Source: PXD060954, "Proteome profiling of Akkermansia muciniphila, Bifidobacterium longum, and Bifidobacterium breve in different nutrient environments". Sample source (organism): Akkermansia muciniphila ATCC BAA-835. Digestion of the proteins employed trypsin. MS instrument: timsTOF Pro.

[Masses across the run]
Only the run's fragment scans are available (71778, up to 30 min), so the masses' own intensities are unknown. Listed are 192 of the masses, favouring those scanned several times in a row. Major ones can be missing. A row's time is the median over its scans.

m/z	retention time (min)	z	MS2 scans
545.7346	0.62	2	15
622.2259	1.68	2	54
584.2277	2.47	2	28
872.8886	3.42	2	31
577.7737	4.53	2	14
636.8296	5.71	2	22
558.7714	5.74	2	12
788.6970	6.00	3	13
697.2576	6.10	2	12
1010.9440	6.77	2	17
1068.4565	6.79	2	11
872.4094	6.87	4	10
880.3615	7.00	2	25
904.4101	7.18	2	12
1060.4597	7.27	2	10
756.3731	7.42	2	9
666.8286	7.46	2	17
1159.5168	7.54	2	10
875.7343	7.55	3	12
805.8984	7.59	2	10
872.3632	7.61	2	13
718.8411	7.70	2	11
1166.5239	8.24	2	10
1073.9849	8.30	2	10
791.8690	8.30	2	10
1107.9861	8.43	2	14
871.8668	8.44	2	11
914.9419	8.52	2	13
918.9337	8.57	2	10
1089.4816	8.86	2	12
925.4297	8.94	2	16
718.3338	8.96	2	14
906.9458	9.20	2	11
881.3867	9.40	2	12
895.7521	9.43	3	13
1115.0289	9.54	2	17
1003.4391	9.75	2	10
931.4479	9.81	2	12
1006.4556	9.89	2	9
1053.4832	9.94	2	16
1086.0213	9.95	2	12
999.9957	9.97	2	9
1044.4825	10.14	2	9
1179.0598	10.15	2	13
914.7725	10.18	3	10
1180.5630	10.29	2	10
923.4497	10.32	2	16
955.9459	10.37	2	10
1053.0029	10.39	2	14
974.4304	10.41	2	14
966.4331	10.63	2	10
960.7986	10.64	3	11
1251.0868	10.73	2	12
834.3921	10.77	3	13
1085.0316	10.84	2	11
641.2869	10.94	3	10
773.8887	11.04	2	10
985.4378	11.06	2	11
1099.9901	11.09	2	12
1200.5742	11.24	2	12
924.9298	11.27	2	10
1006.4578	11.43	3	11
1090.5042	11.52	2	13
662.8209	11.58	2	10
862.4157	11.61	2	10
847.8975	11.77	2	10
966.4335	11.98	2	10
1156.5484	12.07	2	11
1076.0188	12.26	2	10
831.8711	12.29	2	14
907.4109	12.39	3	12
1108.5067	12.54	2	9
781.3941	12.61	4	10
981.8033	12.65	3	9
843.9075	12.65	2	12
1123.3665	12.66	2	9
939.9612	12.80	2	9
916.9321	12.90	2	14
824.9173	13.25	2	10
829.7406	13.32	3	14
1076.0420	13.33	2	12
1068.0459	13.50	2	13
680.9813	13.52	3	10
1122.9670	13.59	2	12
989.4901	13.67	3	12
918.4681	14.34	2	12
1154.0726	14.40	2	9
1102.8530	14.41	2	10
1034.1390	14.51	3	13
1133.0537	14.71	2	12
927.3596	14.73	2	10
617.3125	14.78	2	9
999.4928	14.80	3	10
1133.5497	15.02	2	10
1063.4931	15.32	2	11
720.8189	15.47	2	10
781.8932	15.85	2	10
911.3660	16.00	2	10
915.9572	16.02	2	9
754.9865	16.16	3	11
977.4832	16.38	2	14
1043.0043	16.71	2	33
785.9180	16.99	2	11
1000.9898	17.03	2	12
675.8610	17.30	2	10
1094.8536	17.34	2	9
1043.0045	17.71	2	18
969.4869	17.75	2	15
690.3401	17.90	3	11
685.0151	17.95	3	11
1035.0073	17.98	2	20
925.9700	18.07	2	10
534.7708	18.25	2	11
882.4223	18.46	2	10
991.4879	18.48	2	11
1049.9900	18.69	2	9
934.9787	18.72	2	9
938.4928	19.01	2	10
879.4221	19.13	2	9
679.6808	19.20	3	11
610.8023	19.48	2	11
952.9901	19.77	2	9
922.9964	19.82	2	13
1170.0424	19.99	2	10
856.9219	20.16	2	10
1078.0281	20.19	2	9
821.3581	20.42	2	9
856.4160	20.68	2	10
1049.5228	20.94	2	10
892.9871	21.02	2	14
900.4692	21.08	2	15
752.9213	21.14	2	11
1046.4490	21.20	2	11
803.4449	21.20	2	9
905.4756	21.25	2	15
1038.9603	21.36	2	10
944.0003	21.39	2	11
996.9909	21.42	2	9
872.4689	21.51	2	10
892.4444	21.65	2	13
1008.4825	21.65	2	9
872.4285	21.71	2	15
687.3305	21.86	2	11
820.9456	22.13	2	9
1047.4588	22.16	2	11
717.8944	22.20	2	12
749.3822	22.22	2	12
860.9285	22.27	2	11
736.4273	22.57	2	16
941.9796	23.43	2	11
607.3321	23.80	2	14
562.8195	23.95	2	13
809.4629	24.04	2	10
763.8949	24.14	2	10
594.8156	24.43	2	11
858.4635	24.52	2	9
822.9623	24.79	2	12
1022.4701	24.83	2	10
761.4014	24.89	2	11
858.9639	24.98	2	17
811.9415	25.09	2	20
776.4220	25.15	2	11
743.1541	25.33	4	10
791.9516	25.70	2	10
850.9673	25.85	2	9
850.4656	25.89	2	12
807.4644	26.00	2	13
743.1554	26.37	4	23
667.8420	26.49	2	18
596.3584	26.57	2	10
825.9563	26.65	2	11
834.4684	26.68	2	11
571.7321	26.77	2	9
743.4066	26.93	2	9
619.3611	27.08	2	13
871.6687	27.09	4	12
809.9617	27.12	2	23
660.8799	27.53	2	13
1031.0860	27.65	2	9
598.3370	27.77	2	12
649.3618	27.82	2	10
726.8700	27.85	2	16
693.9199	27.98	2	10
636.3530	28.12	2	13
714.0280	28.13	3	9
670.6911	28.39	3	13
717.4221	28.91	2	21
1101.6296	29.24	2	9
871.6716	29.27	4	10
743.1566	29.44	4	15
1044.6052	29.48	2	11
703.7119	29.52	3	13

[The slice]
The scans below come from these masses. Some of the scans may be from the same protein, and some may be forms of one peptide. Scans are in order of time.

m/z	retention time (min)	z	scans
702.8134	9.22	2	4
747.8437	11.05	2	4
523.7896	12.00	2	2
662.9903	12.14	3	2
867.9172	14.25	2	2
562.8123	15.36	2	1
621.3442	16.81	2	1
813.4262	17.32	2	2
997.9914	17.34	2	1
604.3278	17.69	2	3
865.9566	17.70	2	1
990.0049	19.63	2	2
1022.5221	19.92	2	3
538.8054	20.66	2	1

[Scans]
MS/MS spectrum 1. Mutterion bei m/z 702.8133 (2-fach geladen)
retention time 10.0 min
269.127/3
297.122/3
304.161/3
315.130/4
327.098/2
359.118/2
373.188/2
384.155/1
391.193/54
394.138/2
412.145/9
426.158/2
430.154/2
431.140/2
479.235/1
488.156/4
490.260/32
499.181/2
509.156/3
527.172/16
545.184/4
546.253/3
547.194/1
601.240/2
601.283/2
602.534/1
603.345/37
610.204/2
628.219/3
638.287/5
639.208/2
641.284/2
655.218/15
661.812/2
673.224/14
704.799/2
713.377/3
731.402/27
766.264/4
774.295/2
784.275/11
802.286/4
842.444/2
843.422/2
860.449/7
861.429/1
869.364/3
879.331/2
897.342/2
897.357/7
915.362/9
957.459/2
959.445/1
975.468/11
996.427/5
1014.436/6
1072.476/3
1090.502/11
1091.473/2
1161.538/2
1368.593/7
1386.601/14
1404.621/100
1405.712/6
Possible identities:
1. EGGADDEQIVSER: 0.99
Matched peaks: y2 +ER at 304.161 | y3 +S at 391.193 | y4 +V at 490.260 | y5 +I at 603.345 | y6 +Q at 731.402 | y7 +E at 860.449 | y8 +D at 975.468 | y9 +D at 1090.502 | y10 +A at 1161.538 | y12++ +GG at 638.287 | b4 at 315.130 | b5 +D at 430.154 | b6 +D at 545.184 | b8 +EQ at 802.286 | b9 +I at 915.362 | b10 +V at 1014.436 | y3-H2O at 373.188 | y7-H2O at 842.444 | y7-NH3 at 843.422 | y8-H2O at 957.459 | y8-H2O++ at 479.235 | y9-H2O at 1072.476 | b4-H2O at 297.122 | b5-H2O at 412.145 | b6-H2O at 527.172 | b8-H2O at 784.275 | b9-H2O at 897.357 | b10-H2O at 996.427 | a8 at 774.295 | precursor at 1404.621 | internal GADD at 359.118 | internal ADDE at 431.140

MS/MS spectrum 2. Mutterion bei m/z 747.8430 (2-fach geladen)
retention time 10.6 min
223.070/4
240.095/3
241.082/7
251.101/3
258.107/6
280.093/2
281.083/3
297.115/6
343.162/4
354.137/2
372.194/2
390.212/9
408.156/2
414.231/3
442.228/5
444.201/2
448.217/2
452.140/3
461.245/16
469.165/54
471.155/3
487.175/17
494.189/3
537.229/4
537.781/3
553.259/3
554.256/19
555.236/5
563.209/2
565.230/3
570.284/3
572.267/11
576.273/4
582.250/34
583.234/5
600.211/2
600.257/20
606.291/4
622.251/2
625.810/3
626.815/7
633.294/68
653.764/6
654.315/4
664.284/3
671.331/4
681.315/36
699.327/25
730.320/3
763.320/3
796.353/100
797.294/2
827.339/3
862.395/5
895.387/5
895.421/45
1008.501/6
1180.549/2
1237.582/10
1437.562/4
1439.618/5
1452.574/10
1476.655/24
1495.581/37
Possible identities:
1. EQGGDIVYGDASQR: 0.99
Matched peaks: y3 +SQR at 390.212 | y4 +A at 461.245 | y5 +D at 576.273 | y6 +G at 633.294 | y7 +Y at 796.353 | y8 +V at 895.421 | y8++ at 448.217 | y9 +I at 1008.501 | y11 +GD at 1180.549 | y12 +G at 1237.582 | b2 +EQ at 258.107 | b5 +GGD at 487.175 | b6 +I at 600.257 | b7 +V at 699.327 | b8 +Y at 862.395 | y3-H2O at 372.194 | y10-H2O++ at 553.259 | b2-H2O at 240.095 | b2-NH3 at 241.082 | b3-H2O at 297.115 | b4-H2O at 354.137 | b5-H2O at 469.165 | b6-H2O at 582.250 | b6-NH3 at 583.234 | b7-H2O at 681.315 | a6 at 572.267 | a7 at 671.331 | internal GGDI at 343.162

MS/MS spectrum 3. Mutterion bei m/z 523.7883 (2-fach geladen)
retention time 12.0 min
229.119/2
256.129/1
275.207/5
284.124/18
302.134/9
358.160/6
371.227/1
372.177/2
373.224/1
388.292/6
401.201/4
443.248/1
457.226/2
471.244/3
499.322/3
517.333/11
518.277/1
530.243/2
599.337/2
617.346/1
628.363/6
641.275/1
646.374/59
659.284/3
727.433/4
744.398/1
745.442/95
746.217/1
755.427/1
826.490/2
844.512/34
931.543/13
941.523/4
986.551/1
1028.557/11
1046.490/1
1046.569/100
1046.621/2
Possible identities: no peptide assigned

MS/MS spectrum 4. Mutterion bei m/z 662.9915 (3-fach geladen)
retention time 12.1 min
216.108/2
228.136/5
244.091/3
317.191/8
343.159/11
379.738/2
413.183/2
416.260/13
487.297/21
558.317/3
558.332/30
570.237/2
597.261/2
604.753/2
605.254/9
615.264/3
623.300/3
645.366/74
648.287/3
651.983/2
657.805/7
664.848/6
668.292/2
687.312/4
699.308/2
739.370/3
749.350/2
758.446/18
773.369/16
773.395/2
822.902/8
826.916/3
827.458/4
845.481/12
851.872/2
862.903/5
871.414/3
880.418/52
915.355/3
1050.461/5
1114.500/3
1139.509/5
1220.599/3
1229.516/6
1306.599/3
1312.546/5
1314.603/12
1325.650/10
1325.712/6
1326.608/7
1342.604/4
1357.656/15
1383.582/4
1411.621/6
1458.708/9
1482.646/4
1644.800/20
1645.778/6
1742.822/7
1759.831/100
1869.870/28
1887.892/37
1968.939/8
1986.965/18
Possible identities:
1. VQDVSTHGTGC[+57.0215]SLSAAVAAR: 0.99
Matched peaks: y3 +AAR at 317.191 | y4 +V at 416.260 | y5 +A at 487.297 | y6 +A at 558.332 | y7 +S at 645.366 | y8 +L at 758.446 | y9 +S at 845.481 | y13 at 1220.599 | y14 +H at 1357.656 | y15 +T at 1458.708 | y16++ +S at 773.369 | y17 +V at 1644.800 | y17++ at 822.902 | y18 +D at 1759.831 | y18++ at 880.418 | y19 +Q at 1887.892 | b2 +VQ at 228.136 | b3 +D at 343.159 | b12 at 1229.516 | b12++ at 615.264 | b13 +L at 1342.604 | b18++ at 871.414 | y18-NH3 at 1742.822 | y19-H2O at 1869.870 | b7-H2O at 749.350 | b14-H2O at 1411.621 | b15-H2O at 1482.646 | b18-NH3++ at 862.903 | a13 at 1314.603 | precursor at 1986.965 | internal QD at 244.091

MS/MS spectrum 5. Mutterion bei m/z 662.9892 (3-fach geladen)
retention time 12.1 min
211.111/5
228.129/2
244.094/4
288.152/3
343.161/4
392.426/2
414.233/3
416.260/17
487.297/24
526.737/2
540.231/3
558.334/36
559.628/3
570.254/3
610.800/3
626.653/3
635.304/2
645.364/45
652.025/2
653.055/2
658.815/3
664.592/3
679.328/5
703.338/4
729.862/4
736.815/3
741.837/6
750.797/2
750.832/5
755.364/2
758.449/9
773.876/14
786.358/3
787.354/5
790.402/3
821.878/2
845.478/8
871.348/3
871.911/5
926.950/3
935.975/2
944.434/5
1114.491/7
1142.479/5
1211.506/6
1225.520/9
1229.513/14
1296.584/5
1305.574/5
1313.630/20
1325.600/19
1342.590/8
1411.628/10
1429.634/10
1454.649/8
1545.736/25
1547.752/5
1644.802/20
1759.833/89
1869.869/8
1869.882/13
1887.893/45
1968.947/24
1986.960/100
Same precursor as scan 4 and at about the same time. Recurring here: that scan's y5, y6, y7, y8, y9, y17, y18 and y19.
Possible identities:
1. VQDVSTHGTGC[+57.0215]SLSAAVAAR: 0.99
Matched peaks: y4 at 416.260 | y5 +A at 487.297 | y6 +A at 558.334 | y7 +S at 645.364 | y8 +L at 758.449 | y9 +S at 845.478 | y13++ at 610.800 | y14++ +H at 679.328 | y15++ +T at 729.862 | y16 +S at 1545.736 | y17 +V at 1644.802 | y18 +D at 1759.833 | y19 +Q at 1887.893 | y19++ at 944.434 | b2 +VQ at 228.129 | b3 +D at 343.161 | b11 at 1142.479 | b12 +S at 1229.513 | b13 +L at 1342.590 | b14 +S at 1429.634 | b15++ +A at 750.832 | b16++ +A at 786.358 | y9-H2O++ at 414.233 | y18-NH3++ at 871.911 | y19-H2O at 1869.882 | b12-H2O at 1211.506 | b14-H2O at 1411.628 | b15-H2O++ at 741.837 | a11 at 1114.491 | precursor at 1986.960 | internal QD at 244.094 | internal VST at 288.152

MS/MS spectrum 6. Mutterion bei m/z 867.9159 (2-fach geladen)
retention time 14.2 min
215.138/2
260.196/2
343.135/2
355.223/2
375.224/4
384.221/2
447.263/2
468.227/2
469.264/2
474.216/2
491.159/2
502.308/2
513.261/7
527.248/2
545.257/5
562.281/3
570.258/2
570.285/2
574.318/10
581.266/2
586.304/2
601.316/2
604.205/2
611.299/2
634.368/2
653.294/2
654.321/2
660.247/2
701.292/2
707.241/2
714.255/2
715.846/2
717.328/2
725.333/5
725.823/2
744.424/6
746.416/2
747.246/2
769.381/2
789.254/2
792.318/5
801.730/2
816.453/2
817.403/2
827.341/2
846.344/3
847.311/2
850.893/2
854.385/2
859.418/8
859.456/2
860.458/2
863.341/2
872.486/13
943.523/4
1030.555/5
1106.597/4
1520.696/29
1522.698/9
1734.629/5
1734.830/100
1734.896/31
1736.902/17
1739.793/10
Possible identities:
1. TIAGSDC[+57.0215]SAGAGLQADLK: 0.99
Matched peaks: y2 +LK at 260.196 | y3 +D at 375.224 | y5 +QA at 574.318 | y7 +GL at 744.424 | y9 +GA at 872.486 | y10 +A at 943.523 | y11 +S at 1030.555 | y15++ at 725.333 | y16 +A at 1520.696 | y17++ +I at 817.403 | b2 +TI at 215.138 | b6 at 545.257 | b8 +C[+57.0215]S at 792.318 | b9 +A at 863.341 | b6-H2O at 527.248 | precursor-NH3++ at 859.418 | precursor at 1734.830

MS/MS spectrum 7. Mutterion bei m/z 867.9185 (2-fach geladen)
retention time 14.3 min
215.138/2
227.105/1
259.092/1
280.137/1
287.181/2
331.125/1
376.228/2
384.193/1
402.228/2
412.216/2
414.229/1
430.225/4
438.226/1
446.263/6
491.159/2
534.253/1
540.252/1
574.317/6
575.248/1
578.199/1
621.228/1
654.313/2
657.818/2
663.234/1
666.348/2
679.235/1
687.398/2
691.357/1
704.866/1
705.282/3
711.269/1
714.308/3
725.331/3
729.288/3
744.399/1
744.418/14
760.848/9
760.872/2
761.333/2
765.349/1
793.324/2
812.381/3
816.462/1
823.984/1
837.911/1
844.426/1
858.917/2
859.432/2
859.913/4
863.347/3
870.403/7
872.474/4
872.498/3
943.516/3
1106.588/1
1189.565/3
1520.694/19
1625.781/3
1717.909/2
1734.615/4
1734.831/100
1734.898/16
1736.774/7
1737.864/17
Same precursor as scan 6 and at about the same time. The peaks in common include scan 6's b2, b9, y5, y7, y9, y10, y15++ and y16.
Possible identities:
1. TIAGSDC[+57.0215]SAGAGLQADLK: 0.99
Matched peaks: y4 at 446.263 | y5 +Q at 574.317 | y6 +L at 687.398 | y7 +G at 744.418 | y9 +GA at 872.474 | y10 +A at 943.516 | y15++ at 725.331 | y16 +A at 1520.694 | y16++ at 760.848 | b2 +TI at 215.138 | b5 +AGS at 430.225 | b7 +DC[+57.0215] at 705.282 | b9 +SA at 863.347 | b5-H2O at 412.216 | precursor-H2O++ at 858.917 | precursor at 1734.831 | internal AGSD at 331.125

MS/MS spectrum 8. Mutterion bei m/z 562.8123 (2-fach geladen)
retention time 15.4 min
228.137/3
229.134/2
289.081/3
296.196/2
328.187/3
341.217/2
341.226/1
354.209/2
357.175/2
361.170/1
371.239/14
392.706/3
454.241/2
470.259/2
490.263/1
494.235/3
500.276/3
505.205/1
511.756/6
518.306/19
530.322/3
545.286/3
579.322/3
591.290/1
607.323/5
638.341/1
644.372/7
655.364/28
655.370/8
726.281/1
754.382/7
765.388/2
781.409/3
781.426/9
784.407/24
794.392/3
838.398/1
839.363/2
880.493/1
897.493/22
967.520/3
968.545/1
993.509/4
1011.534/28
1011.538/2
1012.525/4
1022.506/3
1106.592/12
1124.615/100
Possible identities:
1. INLEHFPVR: 0.99
Matched peaks: y3 +PVR at 371.239 | y4 +F at 518.306 | y5 +H at 655.370 | y5++ at 328.187 | y6 +E at 784.407 | y6++ at 392.706 | y7 +L at 897.493 | y8 +N at 1011.538 | b2 +IN at 228.137 | b3 +L at 341.217 | b4 +E at 470.259 | b5 +H at 607.323 | b6 +F at 754.382 | y3-NH3 at 354.209 | y5-NH3 at 638.341 | a5 at 579.322 | precursor at 1124.615 | internal NLE at 357.175 | internal NLEH at 494.235

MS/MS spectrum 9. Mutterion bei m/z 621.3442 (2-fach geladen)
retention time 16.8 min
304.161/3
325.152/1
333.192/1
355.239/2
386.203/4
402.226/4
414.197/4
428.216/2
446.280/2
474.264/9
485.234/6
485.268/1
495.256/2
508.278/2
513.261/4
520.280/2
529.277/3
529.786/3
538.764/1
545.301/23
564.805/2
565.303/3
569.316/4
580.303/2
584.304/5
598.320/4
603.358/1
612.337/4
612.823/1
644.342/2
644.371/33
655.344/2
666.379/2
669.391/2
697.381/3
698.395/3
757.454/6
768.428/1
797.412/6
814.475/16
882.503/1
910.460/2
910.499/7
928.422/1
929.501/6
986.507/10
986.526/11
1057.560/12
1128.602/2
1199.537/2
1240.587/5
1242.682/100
Possible identities:
1. LAAGDGLVAAVER: 0.99
Matched peaks: y2 +ER at 304.161 | y4 +AV at 474.264 | y5 +A at 545.301 | y6 +V at 644.371 | y7 +L at 757.454 | y8 +G at 814.475 | y9 +D at 929.501 | y10 +G at 986.526 | y11 +A at 1057.560 | y11++ at 529.277 | y12 +A at 1128.602 | y12++ at 564.805 | b5 at 428.216 | b6 +G at 485.234 | b7 +L at 598.320 | b8 +V at 697.381 | b9 +A at 768.428 | y3-NH3 at 386.203 | y11-H2O++ at 520.280 | b7-H2O at 580.303 | a8 at 669.391 | precursor-H2O++ at 612.337 | precursor-NH3++ at 612.823 | y12++ isotope at 565.303

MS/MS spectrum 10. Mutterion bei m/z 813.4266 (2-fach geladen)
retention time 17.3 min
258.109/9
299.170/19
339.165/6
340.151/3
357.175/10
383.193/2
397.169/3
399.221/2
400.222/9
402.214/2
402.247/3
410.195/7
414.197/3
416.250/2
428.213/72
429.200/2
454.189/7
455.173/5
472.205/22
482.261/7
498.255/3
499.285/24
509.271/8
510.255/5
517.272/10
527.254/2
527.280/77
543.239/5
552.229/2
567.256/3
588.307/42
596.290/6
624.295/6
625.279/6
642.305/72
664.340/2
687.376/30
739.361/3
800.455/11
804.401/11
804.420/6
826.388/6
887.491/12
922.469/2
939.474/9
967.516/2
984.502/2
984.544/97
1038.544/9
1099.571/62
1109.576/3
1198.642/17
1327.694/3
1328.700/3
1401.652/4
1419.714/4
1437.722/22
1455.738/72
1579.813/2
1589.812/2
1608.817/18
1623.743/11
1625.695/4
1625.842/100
Possible identities:
1. GIQEVDPSLVADQVR: 0.99
Matched peaks: y3 +QVR at 402.247 | y4 +D at 517.272 | y5 +A at 588.307 | y6 +V at 687.376 | y7 +L at 800.455 | y8 +S at 887.491 | y9 +P at 984.544 | y10 +D at 1099.571 | y11 +V at 1198.642 | y12 +E at 1327.694 | y12++ at 664.340 | y13 +Q at 1455.738 | b3 +GIQ at 299.170 | b4 +E at 428.213 | b5 +V at 527.280 | b6 +D at 642.305 | b7 +P at 739.361 | b8 +S at 826.388 | b9 +L at 939.474 | b10 +V at 1038.544 | b11 +A at 1109.576 | y9-NH3 at 967.516 | y13-H2O at 1437.722 | b5-H2O at 509.271 | b5-NH3 at 510.255 | b6-H2O at 624.295 | b6-NH3 at 625.279 | a5 at 499.285 | precursor-H2O++ at 804.420 | precursor at 1625.842 | internal QE at 258.109 | internal QEV-H2O at 339.165 | internal QEV at 357.175 | internal LVAD at 399.221 | internal VADQ at 414.197 | internal QEVD at 472.205 | y12 isotope at 1328.700

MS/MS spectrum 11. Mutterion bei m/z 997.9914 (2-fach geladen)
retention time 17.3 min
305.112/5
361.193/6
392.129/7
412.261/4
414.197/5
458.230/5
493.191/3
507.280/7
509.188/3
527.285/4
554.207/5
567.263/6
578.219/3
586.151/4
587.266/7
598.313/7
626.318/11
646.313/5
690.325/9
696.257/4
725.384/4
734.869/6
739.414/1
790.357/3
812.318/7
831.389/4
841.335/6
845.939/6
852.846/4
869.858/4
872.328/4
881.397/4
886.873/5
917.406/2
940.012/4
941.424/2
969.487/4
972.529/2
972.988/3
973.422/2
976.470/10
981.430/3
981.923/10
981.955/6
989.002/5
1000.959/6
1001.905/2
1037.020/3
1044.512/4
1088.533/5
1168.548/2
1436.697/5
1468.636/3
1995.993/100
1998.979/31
Possible identities:
1. GIGLADPGGVNSM[+15.9949]ALPAPDAR: 0.90
Matched peaks: y4 at 458.230 | y6 +PA at 626.318 | y7 +L at 739.414 | y10 +SM[+15.9949]A at 1044.512 | y15++ at 734.869 | y20++ at 969.487 | b5 at 412.261 | b6 +D at 527.285 | b13-NH3 at 1168.548 | precursor-H2O++ at 989.002

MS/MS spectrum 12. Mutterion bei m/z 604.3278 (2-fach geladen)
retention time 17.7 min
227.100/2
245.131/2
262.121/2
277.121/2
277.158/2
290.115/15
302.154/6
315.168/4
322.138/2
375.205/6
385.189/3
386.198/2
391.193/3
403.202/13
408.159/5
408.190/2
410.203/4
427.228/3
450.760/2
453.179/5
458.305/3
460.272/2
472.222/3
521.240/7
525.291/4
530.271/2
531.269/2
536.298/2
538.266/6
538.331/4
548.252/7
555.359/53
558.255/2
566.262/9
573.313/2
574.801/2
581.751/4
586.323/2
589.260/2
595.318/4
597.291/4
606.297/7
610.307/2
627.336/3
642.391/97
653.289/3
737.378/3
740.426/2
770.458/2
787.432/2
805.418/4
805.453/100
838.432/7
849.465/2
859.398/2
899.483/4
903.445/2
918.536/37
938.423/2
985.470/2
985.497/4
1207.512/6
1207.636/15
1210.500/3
Possible identities:
1. TGMLYSPAIVR: 0.99
Matched peaks: y4 at 458.305 | y5 +P at 555.359 | y6 +S at 642.391 | y7 +Y at 805.453 | y8 +L at 918.536 | y9++ +M at 525.291 | b3 +TGM at 290.115 | b4 +L at 403.202 | b5 +Y at 566.262 | b6 +S at 653.289 | y5-NH3 at 538.331 | b4-H2O at 385.189 | b5-H2O at 548.252 | a3 at 262.121 | a4 at 375.205 | a5 at 538.266 | precursor-H2O++ at 595.318 | internal ML at 245.131 | internal GML at 302.154

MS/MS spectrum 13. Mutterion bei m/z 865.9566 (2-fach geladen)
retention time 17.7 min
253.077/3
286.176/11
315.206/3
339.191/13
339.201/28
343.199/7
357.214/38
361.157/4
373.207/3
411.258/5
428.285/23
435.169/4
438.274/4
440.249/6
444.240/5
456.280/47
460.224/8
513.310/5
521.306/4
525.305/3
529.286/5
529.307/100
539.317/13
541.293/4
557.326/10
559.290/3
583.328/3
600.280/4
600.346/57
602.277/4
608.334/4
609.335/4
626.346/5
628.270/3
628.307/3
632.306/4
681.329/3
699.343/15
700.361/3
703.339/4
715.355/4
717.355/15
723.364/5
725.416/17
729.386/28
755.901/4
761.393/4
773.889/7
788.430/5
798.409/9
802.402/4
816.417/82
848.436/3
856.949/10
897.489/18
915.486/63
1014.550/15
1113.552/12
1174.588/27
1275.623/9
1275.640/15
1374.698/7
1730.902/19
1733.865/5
Possible identities:
1. ALTAVTC[+57.0215]VVSEAPGTVR: 0.99
Matched peaks: y5 at 529.307 | y6 +A at 600.346 | y7 +E at 729.386 | y10 +VVS at 1014.550 | y11 +C[+57.0215] at 1174.588 | y12 +T at 1275.640 | y13 +V at 1374.698 | y14++ +A at 723.364 | y15++ +T at 773.889 | b3 +ALT at 286.176 | b4 +A at 357.214 | b5 +V at 456.280 | b6 +T at 557.326 | b7 +C[+57.0215] at 717.355 | b8 +V at 816.417 | b9 +V at 915.486 | y6-NH3 at 583.328 | b4-H2O at 339.201 | b5-H2O at 438.274 | b6-H2O at 539.317 | b7-H2O at 699.343 | b8-H2O at 798.409 | b9-H2O at 897.489 | b11-H2O at 1113.552 | a5 at 428.285 | a8 at 788.430 | precursor-H2O++ at 856.949 | precursor at 1730.902 | internal TAVT at 373.207 | internal VTC[+57.0215]V at 460.224

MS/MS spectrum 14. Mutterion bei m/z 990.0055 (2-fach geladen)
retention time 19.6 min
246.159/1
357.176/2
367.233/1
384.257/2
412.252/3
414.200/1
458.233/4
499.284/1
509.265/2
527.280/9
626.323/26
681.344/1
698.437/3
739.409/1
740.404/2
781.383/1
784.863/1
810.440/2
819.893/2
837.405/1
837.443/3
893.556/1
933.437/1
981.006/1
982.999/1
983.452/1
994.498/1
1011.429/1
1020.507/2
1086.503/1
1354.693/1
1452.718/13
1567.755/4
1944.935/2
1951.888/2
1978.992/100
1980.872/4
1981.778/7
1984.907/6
Relative to scan 11, the neutral mass is about 15.97 Da lighter. Recurring here: scan 11's b5, b6, y4, y6 and y7.
Possible identities:
1. GIGLADPGGVNSMALPAPDAR: 0.99
Matched peaks: y2 +AR at 246.159 | y4 +PD at 458.233 | y6 +PA at 626.323 | y7 +L at 739.409 | y8 +A at 810.440 | y15 at 1452.718 | y16 +D at 1567.755 | y17++ +A at 819.893 | b5 at 412.252 | b6 +D at 527.280 | b8 +PG at 681.344 | b10 +GV at 837.443 | b6-H2O at 509.265 | b12-H2O at 1020.507 | a5 at 384.257 | a6 at 499.284 | precursor-H2O++ at 981.006 | precursor at 1978.992 | internal GLAD at 357.176

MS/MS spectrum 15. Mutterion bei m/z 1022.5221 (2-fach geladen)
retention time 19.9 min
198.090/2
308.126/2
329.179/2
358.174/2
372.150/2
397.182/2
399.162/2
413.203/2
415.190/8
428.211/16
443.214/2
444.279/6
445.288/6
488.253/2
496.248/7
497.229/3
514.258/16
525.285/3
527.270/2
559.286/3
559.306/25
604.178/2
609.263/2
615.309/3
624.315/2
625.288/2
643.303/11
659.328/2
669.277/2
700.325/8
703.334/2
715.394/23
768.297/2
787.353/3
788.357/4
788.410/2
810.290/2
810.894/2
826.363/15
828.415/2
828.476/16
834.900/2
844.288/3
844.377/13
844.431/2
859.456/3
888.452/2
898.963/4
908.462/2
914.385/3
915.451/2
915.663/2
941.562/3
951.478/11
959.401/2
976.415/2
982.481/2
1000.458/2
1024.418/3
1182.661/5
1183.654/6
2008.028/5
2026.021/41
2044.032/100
Possible identities: no reliable match

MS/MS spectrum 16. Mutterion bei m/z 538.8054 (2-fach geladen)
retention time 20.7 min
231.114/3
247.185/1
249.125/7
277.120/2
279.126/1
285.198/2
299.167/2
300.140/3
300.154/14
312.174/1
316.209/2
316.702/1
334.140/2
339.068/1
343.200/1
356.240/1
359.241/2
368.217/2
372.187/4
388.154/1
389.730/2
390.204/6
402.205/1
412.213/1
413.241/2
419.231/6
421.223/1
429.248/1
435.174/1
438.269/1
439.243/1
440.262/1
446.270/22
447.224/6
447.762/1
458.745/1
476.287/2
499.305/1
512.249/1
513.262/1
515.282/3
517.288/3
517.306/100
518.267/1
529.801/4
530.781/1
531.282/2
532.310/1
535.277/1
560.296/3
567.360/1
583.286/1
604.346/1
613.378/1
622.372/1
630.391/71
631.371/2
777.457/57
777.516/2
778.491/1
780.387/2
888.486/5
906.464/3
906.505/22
Possible identities:
1. GLEFIASAIR: 0.99
Matched peaks: y3 +AIR at 359.241 | y4 +S at 446.270 | y5 +A at 517.306 | y6 +I at 630.391 | y7 +F at 777.457 | y8 +E at 906.505 | b3 +GLE at 300.154 | b4 +F at 447.224 | y4-NH3 at 429.248 | y5-H2O at 499.305 | y8-H2O at 888.486 | a4 at 419.231 | precursor-H2O++ at 529.801 | internal EF-CO at 249.125 | internal EF at 277.120 | internal LEF at 390.204

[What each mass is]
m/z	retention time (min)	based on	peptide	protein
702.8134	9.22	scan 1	EGGADDEQIVSER	Sodium/hydrogen exchanger (B2UQ13)
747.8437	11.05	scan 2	EQGGDIVYGDASQR	Sodium/hydrogen exchanger (B2UQ13)
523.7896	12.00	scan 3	unknown	-
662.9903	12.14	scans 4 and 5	VQDVSTHGTGC[+57.0215]SLSAAVAAR	hydroxymethylpyrimidine kinase (B2UMB7)
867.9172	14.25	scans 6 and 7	TIAGSDC[+57.0215]SAGAGLQADLK	hydroxymethylpyrimidine kinase (B2UMB7)
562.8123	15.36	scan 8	INLEHFPVR	hydroxymethylpyrimidine kinase (B2UMB7)
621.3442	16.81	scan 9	LAAGDGLVAAVER	hydroxymethylpyrimidine kinase (B2UMB7)
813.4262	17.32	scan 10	GIQEVDPSLVADQVR	hydroxymethylpyrimidine kinase (B2UMB7)
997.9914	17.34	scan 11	GIGLADPGGVNSM[+15.9949]ALPAPDAR	Sodium/hydrogen exchanger (B2UQ13)
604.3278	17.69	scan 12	TGMLYSPAIVR	hydroxymethylpyrimidine kinase (B2UMB7)
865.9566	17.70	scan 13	ALTAVTC[+57.0215]VVSEAPGTVR	hydroxymethylpyrimidine kinase (B2UMB7)
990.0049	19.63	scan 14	GIGLADPGGVNSMALPAPDAR	Sodium/hydrogen exchanger (B2UQ13)
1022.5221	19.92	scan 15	unknown	-
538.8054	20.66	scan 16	GLEFIASAIR	hydroxymethylpyrimidine kinase (B2UMB7)

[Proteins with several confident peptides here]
- Scans 1, 2, 11 and 14: 3 peptides of Sodium/hydrogen exchanger (Amuc_0711, B2UQ13). These scans cover residues 398-418, 458-471 and 549-561 of its 581 residues.
- Scans 4, 5, 6, 7, 8, 9, 10, 12, 13 and 16: 8 peptides of hydroxymethylpyrimidine kinase (Amuc_0223, B2UMB7). These scans cover residues 3-20, 29-69, 73-83 and 198-240 of its 257 residues.